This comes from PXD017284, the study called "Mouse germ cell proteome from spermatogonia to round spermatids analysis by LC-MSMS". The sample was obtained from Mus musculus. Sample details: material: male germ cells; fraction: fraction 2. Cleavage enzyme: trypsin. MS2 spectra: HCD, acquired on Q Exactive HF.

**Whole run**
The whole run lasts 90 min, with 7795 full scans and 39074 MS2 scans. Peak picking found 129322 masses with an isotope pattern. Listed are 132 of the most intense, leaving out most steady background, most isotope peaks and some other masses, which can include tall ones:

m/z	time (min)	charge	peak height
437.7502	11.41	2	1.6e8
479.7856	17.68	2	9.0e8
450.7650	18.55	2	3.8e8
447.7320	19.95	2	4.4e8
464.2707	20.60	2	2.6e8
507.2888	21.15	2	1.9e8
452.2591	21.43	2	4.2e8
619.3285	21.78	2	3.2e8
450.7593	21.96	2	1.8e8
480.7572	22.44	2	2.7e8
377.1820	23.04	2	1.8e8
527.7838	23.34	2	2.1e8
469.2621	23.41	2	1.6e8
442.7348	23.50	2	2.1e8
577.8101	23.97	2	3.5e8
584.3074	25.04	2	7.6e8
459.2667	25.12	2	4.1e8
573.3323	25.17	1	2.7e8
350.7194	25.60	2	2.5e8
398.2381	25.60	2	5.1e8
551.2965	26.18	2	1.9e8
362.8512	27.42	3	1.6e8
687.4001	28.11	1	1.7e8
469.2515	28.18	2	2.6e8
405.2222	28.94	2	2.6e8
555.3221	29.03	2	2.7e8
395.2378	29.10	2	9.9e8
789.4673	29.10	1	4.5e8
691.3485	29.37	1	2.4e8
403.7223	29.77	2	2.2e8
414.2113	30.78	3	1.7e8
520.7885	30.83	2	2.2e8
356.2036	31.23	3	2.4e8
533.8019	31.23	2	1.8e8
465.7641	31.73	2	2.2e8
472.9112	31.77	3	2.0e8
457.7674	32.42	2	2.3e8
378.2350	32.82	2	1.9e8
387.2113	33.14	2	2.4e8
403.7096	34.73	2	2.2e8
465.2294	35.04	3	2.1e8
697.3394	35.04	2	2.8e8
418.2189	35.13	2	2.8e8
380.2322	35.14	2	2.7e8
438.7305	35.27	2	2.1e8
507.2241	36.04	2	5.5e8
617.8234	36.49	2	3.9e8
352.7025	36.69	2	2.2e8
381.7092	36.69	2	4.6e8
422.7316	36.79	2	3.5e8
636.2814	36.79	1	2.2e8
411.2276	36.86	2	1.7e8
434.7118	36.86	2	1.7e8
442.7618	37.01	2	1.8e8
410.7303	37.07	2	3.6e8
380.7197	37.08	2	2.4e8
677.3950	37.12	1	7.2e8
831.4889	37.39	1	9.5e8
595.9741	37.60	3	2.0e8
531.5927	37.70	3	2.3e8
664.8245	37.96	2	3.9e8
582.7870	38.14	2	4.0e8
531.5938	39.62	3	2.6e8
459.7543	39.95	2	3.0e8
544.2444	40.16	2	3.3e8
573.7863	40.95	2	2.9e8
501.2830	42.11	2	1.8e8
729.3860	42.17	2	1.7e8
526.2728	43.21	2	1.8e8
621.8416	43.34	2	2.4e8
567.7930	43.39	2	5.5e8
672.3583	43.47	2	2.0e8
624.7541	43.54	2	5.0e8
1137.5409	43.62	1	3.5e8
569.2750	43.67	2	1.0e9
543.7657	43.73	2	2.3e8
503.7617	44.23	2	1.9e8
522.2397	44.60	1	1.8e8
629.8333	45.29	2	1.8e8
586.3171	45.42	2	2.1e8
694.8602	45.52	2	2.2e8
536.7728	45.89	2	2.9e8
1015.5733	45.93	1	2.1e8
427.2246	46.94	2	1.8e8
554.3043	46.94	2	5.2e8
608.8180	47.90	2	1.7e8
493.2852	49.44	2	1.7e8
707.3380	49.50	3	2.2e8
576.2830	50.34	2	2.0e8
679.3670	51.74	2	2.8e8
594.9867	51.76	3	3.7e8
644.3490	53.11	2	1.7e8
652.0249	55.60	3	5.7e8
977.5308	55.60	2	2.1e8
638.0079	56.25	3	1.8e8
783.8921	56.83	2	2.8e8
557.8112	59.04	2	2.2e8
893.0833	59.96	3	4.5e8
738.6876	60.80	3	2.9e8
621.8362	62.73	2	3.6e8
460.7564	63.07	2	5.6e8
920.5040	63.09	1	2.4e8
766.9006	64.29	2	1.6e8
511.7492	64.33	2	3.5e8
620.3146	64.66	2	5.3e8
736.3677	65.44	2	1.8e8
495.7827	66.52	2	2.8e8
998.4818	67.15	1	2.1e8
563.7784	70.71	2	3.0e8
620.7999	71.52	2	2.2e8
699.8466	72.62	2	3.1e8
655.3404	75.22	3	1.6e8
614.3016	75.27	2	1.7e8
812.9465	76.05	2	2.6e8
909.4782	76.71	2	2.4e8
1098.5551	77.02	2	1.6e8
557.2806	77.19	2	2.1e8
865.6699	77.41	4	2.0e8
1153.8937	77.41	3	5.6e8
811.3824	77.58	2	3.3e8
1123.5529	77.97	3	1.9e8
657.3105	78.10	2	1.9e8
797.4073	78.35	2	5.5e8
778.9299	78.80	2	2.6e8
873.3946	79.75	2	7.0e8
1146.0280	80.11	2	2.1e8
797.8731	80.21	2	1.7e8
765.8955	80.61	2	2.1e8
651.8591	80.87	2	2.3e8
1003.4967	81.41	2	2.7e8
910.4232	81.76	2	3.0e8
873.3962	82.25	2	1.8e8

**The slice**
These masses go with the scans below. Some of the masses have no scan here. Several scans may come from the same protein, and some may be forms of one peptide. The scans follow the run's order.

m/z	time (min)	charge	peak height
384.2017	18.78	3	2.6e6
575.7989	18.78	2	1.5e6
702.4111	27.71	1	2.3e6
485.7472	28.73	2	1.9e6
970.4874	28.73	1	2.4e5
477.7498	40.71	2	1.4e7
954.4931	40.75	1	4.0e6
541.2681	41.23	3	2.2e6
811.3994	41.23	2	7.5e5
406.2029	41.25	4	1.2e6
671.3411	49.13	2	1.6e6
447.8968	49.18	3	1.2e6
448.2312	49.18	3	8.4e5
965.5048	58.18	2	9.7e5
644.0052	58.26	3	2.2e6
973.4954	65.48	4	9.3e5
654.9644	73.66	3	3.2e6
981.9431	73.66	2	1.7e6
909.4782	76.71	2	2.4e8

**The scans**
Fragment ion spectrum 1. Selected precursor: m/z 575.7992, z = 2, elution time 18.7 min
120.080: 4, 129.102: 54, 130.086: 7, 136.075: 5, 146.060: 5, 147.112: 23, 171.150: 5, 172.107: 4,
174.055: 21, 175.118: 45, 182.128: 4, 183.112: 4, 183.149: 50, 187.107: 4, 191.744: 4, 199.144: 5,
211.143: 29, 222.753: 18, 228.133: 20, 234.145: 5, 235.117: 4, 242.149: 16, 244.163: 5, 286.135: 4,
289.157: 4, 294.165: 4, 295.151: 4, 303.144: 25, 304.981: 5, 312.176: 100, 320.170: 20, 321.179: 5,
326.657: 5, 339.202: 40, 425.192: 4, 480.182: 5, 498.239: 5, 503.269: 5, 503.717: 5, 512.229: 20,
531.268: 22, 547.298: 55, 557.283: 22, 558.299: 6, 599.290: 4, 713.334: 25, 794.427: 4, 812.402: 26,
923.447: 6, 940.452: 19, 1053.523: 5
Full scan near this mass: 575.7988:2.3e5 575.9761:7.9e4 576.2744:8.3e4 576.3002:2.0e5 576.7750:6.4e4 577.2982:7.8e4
Explained peaks:
mz,ion
175.118,y1
312.176,y2
498.239,y4
599.290,y5
713.334,y6
812.402,y7
940.452,y8
1053.523,y9
211.143,b2
339.202,b3
294.165,y2-18
295.151,y2-17
923.447,y8-17
183.149,a2
228.133,int QV
242.149,int LQ
Hits:
#1 PLQVNTADHR - confident

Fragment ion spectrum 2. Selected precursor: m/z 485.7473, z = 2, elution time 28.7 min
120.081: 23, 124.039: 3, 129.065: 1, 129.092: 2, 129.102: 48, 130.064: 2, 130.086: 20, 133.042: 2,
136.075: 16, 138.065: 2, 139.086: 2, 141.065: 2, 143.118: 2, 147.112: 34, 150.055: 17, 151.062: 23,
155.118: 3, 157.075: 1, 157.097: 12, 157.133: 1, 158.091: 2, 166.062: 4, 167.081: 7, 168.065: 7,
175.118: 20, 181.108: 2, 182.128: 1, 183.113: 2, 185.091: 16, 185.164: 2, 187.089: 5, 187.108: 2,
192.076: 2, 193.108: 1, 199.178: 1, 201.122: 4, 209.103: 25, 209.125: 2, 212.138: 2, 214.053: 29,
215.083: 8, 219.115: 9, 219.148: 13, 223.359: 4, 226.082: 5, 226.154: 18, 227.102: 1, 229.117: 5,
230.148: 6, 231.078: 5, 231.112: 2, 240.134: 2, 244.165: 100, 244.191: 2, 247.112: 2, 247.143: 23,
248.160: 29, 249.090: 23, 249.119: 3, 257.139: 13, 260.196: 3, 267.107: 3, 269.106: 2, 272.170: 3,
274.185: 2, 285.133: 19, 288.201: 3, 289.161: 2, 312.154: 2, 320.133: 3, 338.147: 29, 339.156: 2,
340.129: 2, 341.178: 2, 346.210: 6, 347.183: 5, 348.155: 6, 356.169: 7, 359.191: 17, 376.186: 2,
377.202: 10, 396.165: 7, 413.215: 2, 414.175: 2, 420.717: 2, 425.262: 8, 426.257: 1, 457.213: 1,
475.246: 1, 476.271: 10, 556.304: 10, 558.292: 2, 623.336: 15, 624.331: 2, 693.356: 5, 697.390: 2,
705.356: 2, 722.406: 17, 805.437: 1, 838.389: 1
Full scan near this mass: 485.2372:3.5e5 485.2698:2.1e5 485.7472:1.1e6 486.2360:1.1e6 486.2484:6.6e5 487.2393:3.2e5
Explained peaks:
mz,ion
147.112,y1
248.160,y2
377.202,y3
476.271,y4
623.336,y5
722.406,y6
249.090,b2
348.155,b3
129.102,y1-18
130.086,y1-17
230.148,y2-18
359.191,y3-18
805.437,y7-64
185.091,b2-64
231.078,b2-18
346.210,int VFV
376.186,int FVE
120.081,F immonium
Hits:
#1 TM[+15.9949]VFVETK - confident

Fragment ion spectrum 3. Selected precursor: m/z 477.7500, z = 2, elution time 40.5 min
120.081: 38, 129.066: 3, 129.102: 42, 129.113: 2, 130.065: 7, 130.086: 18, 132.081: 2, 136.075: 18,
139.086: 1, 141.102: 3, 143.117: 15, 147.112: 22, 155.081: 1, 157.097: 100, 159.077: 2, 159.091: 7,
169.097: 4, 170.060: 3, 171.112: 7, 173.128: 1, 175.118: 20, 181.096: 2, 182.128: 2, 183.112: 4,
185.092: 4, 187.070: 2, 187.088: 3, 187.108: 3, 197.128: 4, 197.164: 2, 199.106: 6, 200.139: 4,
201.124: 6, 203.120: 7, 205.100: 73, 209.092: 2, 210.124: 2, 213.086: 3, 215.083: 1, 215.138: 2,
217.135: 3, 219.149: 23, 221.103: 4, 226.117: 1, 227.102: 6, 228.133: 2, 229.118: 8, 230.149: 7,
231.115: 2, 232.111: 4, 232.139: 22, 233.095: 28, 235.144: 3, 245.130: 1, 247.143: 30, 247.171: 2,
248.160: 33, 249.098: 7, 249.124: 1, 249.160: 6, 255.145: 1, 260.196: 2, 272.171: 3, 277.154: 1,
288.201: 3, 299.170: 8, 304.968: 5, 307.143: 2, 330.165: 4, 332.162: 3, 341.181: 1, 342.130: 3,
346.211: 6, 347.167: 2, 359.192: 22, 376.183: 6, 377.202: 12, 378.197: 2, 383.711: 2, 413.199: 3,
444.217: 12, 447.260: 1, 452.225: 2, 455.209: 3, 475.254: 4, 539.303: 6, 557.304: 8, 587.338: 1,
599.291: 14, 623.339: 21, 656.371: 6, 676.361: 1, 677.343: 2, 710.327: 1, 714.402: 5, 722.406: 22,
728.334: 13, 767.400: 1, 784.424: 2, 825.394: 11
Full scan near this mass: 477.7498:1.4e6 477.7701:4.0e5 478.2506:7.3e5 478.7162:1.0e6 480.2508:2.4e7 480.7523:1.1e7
Relative to scan 2, the neutral mass is about 15.99 Da lighter. Shared peaks include scan 2's y1, y2, y3, y5 and y6. Shifted by that mass: scan 2's b2 to 233.095, b3 to 332.162.
Explained peaks:
mz,ion
147.112,y1
248.160,y2
377.202,y3
623.339,y5
722.406,y6
233.095,b2
332.162,b3
129.102,y1-18
130.086,y1-17
230.149,y2-18
359.192,y3-18
215.083,b2-18
205.100,a2
330.165,int VET
346.211,int VFV
376.183,int FVE
475.254,int VFVE
120.081,F immonium
Hits:
#1 TMVFVETK - confident

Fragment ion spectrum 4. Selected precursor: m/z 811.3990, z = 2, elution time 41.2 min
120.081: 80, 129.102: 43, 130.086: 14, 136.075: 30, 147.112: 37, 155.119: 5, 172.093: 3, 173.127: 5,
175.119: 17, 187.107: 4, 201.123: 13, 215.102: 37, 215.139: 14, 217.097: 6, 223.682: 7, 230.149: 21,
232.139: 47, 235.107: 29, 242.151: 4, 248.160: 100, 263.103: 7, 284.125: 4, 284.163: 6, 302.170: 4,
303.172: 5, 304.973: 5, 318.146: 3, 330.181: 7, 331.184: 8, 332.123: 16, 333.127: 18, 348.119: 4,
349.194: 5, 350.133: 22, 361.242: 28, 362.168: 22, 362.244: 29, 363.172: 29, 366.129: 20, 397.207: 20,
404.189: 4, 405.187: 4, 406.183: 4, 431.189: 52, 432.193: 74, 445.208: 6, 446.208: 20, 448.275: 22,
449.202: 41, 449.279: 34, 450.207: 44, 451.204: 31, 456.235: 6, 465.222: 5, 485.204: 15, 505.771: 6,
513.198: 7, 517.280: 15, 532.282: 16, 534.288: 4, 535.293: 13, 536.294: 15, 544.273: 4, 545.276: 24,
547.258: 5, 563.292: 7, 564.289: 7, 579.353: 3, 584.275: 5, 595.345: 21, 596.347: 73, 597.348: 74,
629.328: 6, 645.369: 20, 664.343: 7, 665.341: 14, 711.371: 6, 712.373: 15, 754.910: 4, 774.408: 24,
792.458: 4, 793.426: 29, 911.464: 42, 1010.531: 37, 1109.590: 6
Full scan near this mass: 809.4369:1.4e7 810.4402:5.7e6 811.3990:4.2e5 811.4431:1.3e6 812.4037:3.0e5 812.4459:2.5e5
Explained peaks:
mz,ion
175.119,y1
232.139,y2
532.282,y5
645.369,y6
774.408,y7
911.464,y8
456.235,y8^2
1010.531,y9
505.771,y9^2
1109.590,y10
366.129,b3
513.198,b4
348.119,b3-18
485.204,a4
332.123,int SDF-18
350.133,int SDF
362.168,int DFV
449.202,int SDFV
120.081,F immonium
136.075,Y immonium
Hits:
#1 YSDFVVHEIGKDGR - confident

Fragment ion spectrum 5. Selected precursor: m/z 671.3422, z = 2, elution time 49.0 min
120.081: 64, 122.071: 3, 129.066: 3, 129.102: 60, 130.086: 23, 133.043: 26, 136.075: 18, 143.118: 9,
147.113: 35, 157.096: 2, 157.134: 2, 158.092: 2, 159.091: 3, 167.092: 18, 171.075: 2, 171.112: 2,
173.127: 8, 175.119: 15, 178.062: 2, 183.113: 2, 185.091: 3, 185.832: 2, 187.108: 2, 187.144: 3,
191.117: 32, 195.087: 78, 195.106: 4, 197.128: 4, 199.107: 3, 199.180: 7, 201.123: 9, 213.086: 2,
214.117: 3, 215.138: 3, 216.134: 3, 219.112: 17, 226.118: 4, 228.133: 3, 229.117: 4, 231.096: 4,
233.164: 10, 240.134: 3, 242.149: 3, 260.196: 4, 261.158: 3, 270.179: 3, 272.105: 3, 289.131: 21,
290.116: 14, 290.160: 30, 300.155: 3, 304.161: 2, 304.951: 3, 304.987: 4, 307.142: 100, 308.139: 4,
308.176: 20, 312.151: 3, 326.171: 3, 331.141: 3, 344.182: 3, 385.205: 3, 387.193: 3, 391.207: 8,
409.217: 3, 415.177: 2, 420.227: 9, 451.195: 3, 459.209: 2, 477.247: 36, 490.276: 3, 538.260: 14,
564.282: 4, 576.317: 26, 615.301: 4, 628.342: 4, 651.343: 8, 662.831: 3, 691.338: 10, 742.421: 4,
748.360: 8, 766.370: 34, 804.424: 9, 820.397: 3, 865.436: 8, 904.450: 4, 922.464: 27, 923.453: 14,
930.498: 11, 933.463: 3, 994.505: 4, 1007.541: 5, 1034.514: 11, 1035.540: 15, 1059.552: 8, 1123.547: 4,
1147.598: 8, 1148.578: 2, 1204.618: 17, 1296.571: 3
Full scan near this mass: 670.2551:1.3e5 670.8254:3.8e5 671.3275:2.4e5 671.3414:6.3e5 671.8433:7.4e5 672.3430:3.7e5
Explained peaks:
mz,ion
147.113,y1
307.142,y2
420.227,y3
477.247,y4
576.317,y5
691.338,y6
804.424,y7
933.463,y8
1034.514,y9
1147.598,y10
1204.618,y11
195.087,b2
409.217,b4
538.260,b5
651.343,b6
326.171,b6^2
766.370,b7
865.436,b8
922.464,b9
1035.540,b10
129.102,y1-18
130.086,y1-17
289.131,y2-18
290.116,y2-17
290.160,b3-18
391.207,b4-18
748.360,b7-18
904.450,b9-18
167.092,a2
1007.541,a10
662.831,prec-17^2
143.118,int GL-28
157.096,int VG
171.112,int GL
187.144,int LT-28
197.128,int LT-18
201.123,int LD-28
213.086,int TE-18
215.138,int LT
229.117,int LD
231.096,int TE
270.179,int VGI
331.141,int GIC[+57.0215]
344.182,int LTE
385.205,int LDVG
459.209,int TELD
133.043,C(cam) immonium
Hits:
#1 HGLTELDVGIC[+57.0215]K - confident

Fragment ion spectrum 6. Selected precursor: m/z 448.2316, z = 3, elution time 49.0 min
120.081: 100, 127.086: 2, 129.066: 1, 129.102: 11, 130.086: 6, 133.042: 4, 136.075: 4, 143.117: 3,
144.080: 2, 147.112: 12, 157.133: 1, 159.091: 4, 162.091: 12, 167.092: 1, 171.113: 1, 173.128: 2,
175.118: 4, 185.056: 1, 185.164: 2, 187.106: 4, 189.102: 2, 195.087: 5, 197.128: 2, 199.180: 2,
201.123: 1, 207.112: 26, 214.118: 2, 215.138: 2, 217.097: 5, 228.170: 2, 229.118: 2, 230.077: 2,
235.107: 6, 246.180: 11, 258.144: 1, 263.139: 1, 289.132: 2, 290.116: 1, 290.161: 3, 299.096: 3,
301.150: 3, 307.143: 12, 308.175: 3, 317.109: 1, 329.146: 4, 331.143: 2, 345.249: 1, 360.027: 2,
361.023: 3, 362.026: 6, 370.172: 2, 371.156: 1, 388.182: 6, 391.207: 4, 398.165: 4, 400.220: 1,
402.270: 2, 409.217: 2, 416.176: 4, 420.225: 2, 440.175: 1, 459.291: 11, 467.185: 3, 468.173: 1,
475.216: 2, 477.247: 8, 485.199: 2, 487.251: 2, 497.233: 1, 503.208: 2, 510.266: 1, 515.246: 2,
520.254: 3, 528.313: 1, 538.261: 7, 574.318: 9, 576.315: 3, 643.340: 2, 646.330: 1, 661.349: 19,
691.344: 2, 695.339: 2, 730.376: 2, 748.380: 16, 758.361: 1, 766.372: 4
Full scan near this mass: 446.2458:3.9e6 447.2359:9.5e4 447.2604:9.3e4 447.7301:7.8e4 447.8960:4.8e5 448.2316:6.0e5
Explained peaks:
mz,ion
147.112,y1
307.143,y2
420.225,y3
477.247,y4
576.315,y5
691.344,y6
195.087,b2
308.175,b3
409.217,b4
538.261,b5
766.372,b7
129.102,y1-18
130.086,y1-17
289.132,y2-18
290.116,y2-17
290.161,b3-18
391.207,b4-18
520.254,b5-18
167.092,a2
510.266,a5
133.042,C(cam) immonium
Hits:
#1 HGLTELDVGIC[+57.0215]K via the M+1 peak - confident

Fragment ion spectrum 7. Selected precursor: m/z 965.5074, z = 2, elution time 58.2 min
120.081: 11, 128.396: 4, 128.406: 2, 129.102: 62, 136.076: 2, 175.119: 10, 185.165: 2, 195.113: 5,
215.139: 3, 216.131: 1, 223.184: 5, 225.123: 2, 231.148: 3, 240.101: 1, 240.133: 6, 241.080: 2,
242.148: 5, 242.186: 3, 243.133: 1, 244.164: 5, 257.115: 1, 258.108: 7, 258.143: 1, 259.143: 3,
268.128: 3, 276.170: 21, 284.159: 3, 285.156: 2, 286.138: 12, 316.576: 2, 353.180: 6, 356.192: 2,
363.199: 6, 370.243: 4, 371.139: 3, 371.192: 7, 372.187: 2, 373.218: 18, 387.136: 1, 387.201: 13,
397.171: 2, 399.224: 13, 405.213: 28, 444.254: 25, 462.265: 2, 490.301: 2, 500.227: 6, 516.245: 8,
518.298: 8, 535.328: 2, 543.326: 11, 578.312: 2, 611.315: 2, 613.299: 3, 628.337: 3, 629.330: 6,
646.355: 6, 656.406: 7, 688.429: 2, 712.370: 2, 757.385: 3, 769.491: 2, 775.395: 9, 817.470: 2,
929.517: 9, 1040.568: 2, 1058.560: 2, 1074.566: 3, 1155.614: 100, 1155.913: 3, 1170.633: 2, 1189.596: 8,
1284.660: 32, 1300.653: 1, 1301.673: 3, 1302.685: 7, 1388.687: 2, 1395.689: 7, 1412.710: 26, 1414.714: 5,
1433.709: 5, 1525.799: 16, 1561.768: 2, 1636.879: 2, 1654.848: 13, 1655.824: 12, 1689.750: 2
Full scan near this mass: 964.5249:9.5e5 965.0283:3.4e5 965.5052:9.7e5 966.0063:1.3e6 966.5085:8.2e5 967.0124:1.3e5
Explained peaks:
mz,ion
175.119,y1
373.218,y3
444.254,y4
543.326,y5
656.406,y6
769.491,y7
929.517,y8
1058.560,y9
1155.614,y10
578.312,y10^2
1284.660,y11
1412.710,y12
1525.799,y13
276.170,b2
405.213,b3
518.298,b4
646.355,b5
775.395,b6
1654.848,b14
356.192,y3-17
1395.689,y12-17
259.143,b2-17
387.201,b3-18
628.337,b5-18
629.330,b5-17
757.385,b6-18
490.301,a4
215.139,int EL-28
225.123,int EL-18
240.133,int KE-18
242.148,int LQ
243.133,int EL
258.108,int QE
258.143,int KE
353.180,int ELQ-18
371.192,int ELQ
516.245,int EC[+57.0215]II
613.299,int PEC[+57.0215]II
712.370,int PEC[+57.0215]IIV
120.081,F immonium
Hits:
#1 FKELQEPEC[+57.0215]IIVAPTR - confident

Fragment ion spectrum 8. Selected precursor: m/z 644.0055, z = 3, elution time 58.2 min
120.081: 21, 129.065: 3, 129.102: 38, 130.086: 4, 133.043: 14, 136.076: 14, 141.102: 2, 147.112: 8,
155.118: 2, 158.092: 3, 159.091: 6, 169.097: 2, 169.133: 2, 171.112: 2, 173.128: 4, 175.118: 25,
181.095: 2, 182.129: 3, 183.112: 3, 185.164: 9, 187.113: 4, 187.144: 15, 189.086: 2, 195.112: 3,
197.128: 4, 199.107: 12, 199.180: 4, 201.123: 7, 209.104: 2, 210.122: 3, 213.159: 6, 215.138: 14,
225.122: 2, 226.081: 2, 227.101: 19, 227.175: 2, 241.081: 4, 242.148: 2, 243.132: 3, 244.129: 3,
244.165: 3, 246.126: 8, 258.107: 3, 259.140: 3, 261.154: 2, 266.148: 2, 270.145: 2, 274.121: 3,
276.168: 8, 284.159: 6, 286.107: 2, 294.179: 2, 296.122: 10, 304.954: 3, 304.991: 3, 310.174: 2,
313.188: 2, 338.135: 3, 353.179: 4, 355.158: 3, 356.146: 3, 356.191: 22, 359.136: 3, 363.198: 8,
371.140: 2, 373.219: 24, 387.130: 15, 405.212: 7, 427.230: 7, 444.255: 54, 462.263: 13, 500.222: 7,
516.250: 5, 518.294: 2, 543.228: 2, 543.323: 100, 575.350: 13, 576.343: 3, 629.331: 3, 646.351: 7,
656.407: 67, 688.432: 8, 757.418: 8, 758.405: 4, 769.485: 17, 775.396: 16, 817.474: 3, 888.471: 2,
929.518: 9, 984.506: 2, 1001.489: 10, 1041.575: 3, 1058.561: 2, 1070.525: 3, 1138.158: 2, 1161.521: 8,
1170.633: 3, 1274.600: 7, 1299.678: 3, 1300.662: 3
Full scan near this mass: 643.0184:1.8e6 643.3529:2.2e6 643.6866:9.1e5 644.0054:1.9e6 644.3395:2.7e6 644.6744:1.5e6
The same neutral mass as scan 7, at another charge and at about the same time. The peaks in common include scan 7's y1, y3, y4, y5, y6, y7, y8 and y9.
Explained peaks:
mz,ion
175.118,y1
373.219,y3
187.113,y3^2
444.255,y4
543.323,y5
656.407,y6
769.485,y7
929.518,y8
1058.561,y9
276.168,b2
405.212,b3
518.294,b4
646.351,b5
775.396,b6
1001.489,b8
1161.521,b9
1274.600,b10
158.092,y1-17
356.191,y3-17
427.230,y4-17
259.140,b2-17
629.331,b5-17
141.102,int AP-28
169.097,int AP
171.112,int VA
181.095,int PT-18
185.164,int IV-28
199.107,int PT
199.180,int II-28
213.159,int IV
215.138,int EL-28
225.122,int EL-18
227.101,int EP
227.175,int II
242.148,int LQ
243.132,int EL
246.126,int C[+57.0215]I-28
258.107,int QE
270.145,int APT
274.121,int C[+57.0215]I
338.135,int EPE-18
355.158,int QEP
356.146,int EPE
387.130,int PEC[+57.0215]
516.250,int EC[+57.0215]II
120.081,F immonium
133.043,C(cam) immonium
Hits:
#1 FKELQEPEC[+57.0215]IIVAPTR - confident

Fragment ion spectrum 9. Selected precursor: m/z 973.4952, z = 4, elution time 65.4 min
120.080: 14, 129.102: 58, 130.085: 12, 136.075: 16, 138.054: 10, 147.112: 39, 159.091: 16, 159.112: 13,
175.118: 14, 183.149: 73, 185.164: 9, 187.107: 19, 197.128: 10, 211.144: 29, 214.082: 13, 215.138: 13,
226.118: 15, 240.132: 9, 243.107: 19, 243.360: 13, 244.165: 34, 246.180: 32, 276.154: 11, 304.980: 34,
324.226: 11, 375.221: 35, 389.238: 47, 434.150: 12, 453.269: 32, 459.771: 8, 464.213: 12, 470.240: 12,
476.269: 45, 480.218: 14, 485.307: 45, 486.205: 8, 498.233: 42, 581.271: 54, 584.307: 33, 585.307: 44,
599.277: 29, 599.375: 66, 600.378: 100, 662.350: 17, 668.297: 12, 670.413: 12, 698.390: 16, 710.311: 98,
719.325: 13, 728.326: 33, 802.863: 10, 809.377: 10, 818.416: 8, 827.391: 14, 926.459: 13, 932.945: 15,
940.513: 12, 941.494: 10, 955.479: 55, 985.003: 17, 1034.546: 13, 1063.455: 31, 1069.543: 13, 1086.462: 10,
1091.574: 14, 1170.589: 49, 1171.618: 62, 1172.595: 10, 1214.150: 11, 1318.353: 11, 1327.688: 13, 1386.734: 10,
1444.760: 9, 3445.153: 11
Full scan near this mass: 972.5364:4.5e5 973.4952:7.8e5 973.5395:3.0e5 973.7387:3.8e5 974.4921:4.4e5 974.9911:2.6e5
Explained peaks:
mz,ion
147.112,y1
485.307,y4
670.413,y6
585.307,y16^3
941.494,y17^2
985.003,y18^2
1034.546,y19^2
1214.150,y22^2
187.107,b2
719.325,b8
129.102,y1-18
130.085,y1-17
226.118,b3-18
159.112,a2
120.080,F immonium
Hits:
#1 VSGSSDSVATLNSEEFVLVSQHTDATSIKDDGKPQLK via the M+1 peak - likely
#2 VSGSSDSVATLN[+0.9840]SEEFVLVSQHTDATSIKDDGKPQLK - unlikely
Either deamidation, or the instrument picked a heavier isotope.

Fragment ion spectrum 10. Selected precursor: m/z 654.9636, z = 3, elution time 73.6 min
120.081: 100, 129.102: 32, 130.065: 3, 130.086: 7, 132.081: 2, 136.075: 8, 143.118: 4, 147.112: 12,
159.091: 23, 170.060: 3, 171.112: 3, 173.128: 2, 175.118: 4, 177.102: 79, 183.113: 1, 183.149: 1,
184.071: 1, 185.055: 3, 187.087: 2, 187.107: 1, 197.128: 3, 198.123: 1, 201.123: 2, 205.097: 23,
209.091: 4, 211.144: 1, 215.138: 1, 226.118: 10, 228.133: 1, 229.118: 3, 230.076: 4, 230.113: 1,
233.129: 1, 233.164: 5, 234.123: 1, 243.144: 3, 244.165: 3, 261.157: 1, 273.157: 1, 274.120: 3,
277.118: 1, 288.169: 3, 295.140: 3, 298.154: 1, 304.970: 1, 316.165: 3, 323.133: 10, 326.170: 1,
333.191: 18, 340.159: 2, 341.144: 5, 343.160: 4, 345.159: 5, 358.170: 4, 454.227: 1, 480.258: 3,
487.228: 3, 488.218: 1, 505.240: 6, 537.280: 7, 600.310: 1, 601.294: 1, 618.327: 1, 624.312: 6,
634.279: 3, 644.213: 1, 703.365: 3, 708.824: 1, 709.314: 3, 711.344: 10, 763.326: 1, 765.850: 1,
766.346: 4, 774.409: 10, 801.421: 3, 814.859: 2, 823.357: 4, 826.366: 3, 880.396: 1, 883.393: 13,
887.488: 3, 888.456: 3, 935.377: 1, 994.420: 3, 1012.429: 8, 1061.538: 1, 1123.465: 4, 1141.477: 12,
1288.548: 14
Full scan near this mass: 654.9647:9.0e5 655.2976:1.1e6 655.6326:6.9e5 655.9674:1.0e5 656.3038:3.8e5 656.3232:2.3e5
Explained peaks:
mz,ion
147.112,y1
333.191,y2
480.258,y3
537.280,y4
624.312,y5
711.344,y6
826.366,y7
883.393,y8
1012.429,y9
1141.477,y10
1288.548,y11
708.824,y12^2
765.850,y13^2
823.357,y14^2
205.097,b2
129.102,y1-18
130.086,y1-17
316.165,y2-17
994.420,y9-18
1123.465,y10-18
187.087,b2-18
177.102,a2
201.123,int LN[+0.9840]-28
229.118,int LN[+0.9840]
230.076,int N[+0.9840]N
233.164,int FL-28
243.144,int NK
261.157,int FL
277.118,int FE
343.160,int LN[+0.9840]N
358.170,int N[+0.9840]NK
505.240,int N[+0.9840]NKF
120.081,F immonium
159.091,W immonium
Hits:
#1 GFLN[+0.9840]NKFEEGDSSGFWK - likely
#2 GFLNN[+0.9840]KFEEGDSSGFWK - unlikely
Too few site-determining ions to place the modification firmly.

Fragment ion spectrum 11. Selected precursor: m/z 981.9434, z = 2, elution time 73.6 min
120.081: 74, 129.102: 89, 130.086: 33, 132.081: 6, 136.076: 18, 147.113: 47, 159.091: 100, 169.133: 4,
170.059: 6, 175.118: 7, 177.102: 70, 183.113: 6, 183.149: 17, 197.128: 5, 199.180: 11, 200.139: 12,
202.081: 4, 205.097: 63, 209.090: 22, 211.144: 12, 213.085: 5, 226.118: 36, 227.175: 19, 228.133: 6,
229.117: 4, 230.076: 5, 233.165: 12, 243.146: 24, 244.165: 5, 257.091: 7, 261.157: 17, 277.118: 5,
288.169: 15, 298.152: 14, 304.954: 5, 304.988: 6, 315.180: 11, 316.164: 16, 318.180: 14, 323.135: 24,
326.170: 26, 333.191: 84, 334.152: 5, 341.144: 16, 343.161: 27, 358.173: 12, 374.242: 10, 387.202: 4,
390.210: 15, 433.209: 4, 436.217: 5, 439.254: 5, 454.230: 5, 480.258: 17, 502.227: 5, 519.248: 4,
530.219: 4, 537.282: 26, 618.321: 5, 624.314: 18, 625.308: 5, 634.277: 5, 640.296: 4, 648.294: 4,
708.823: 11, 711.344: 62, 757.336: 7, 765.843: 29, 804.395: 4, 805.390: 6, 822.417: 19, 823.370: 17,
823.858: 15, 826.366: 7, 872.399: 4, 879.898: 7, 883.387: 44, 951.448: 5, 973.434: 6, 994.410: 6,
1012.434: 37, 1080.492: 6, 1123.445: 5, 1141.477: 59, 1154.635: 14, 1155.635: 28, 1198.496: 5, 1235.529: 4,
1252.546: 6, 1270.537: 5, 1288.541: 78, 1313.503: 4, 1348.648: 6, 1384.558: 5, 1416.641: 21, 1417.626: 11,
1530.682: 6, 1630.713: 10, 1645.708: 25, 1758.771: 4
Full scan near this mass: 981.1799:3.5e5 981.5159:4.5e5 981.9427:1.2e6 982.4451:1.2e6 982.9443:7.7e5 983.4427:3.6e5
Explained peaks:
mz,ion
147.113,y1
333.191,y2
480.258,y3
537.282,y4
624.314,y5
711.344,y6
826.366,y7
883.387,y8
1012.434,y9
1141.477,y10
1288.541,y11
1416.641,y12
708.823,y12^2
1530.682,y13
765.843,y13^2
1645.708,y14
1758.771,y15
879.898,y15^2
205.097,b2
318.180,b3
433.209,b4
822.417,b7
951.448,b8
1080.492,b9
1252.546,b11
1630.713,b15
129.102,y1-18
130.086,y1-17
315.180,y2-18
316.164,y2-17
1270.537,y11-18
757.336,y13-17^2
530.219,b5-17
804.395,b7-18
805.390,b7-17
1235.529,b11-17
177.102,a2
973.434,prec-17^2
202.081,int N[+0.9840]N-28
229.117,int LN[+0.9840]
230.076,int N[+0.9840]N
233.165,int FL-28
243.146,int NK
261.157,int FL
277.118,int FE
334.152,int FW
343.161,int LN[+0.9840]N
358.173,int N[+0.9840]NK
390.210,int NKF
120.081,F immonium
159.091,W immonium
Hits:
#1 GFLN[+0.9840]NKFEEGDSSGFWK - confident

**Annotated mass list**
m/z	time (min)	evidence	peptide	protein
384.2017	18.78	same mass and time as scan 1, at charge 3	PLQVNTADHR	Faf2
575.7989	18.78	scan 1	PLQVNTADHR	Faf2
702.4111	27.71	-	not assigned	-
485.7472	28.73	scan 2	TM[+15.9949]VFVETK	Ddx4
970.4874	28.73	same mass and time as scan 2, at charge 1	TM[+15.9949]VFVETK	Ddx4
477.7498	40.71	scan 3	TMVFVETK	Ddx4
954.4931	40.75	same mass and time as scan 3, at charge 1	TMVFVETK	Ddx4
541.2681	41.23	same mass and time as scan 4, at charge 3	YSDFVVHEIGKDGR	Pus7
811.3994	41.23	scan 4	YSDFVVHEIGKDGR	Pus7
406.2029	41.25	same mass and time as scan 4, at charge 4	YSDFVVHEIGKDGR	Pus7
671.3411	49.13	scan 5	HGLTELDVGIC[+57.0215]K	Pus7
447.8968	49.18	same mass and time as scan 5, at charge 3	HGLTELDVGIC[+57.0215]K	Pus7
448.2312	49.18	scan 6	HGLTELDVGIC[+57.0215]K via the M+1 peak	Pus7
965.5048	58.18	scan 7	FKELQEPEC[+57.0215]IIVAPTR	Ddx4
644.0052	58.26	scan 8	FKELQEPEC[+57.0215]IIVAPTR	Ddx4
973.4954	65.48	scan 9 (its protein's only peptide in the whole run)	VSGSSDSVATLNSEEFVLVSQHTDATSIKDDGKPQLK via the M+1 peak (uncertain)	Rabgap1l (rests on one peptide)
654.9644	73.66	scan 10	GFLN[+0.9840]NKFEEGDSSGFWK (site uncertain)	Ddx4
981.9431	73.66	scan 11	GFLN[+0.9840]NKFEEGDSSGFWK	Ddx4
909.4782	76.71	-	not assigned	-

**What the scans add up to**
- Scans 2, 3, 7, 8, 10 and 11: 3 peptides of ATP-dependent RNA helicase DDX4 (Ddx4, Q61496). These scans cover residues 70-86, 333-348 and 516-523 of its 702 residues.
- Scans 4, 5 and 6: 2 peptides of Pseudouridylate synthase 7 homolog (Pus7, Q91VU7). These scans cover residues 106-117 and 133-146 of its 660 residues.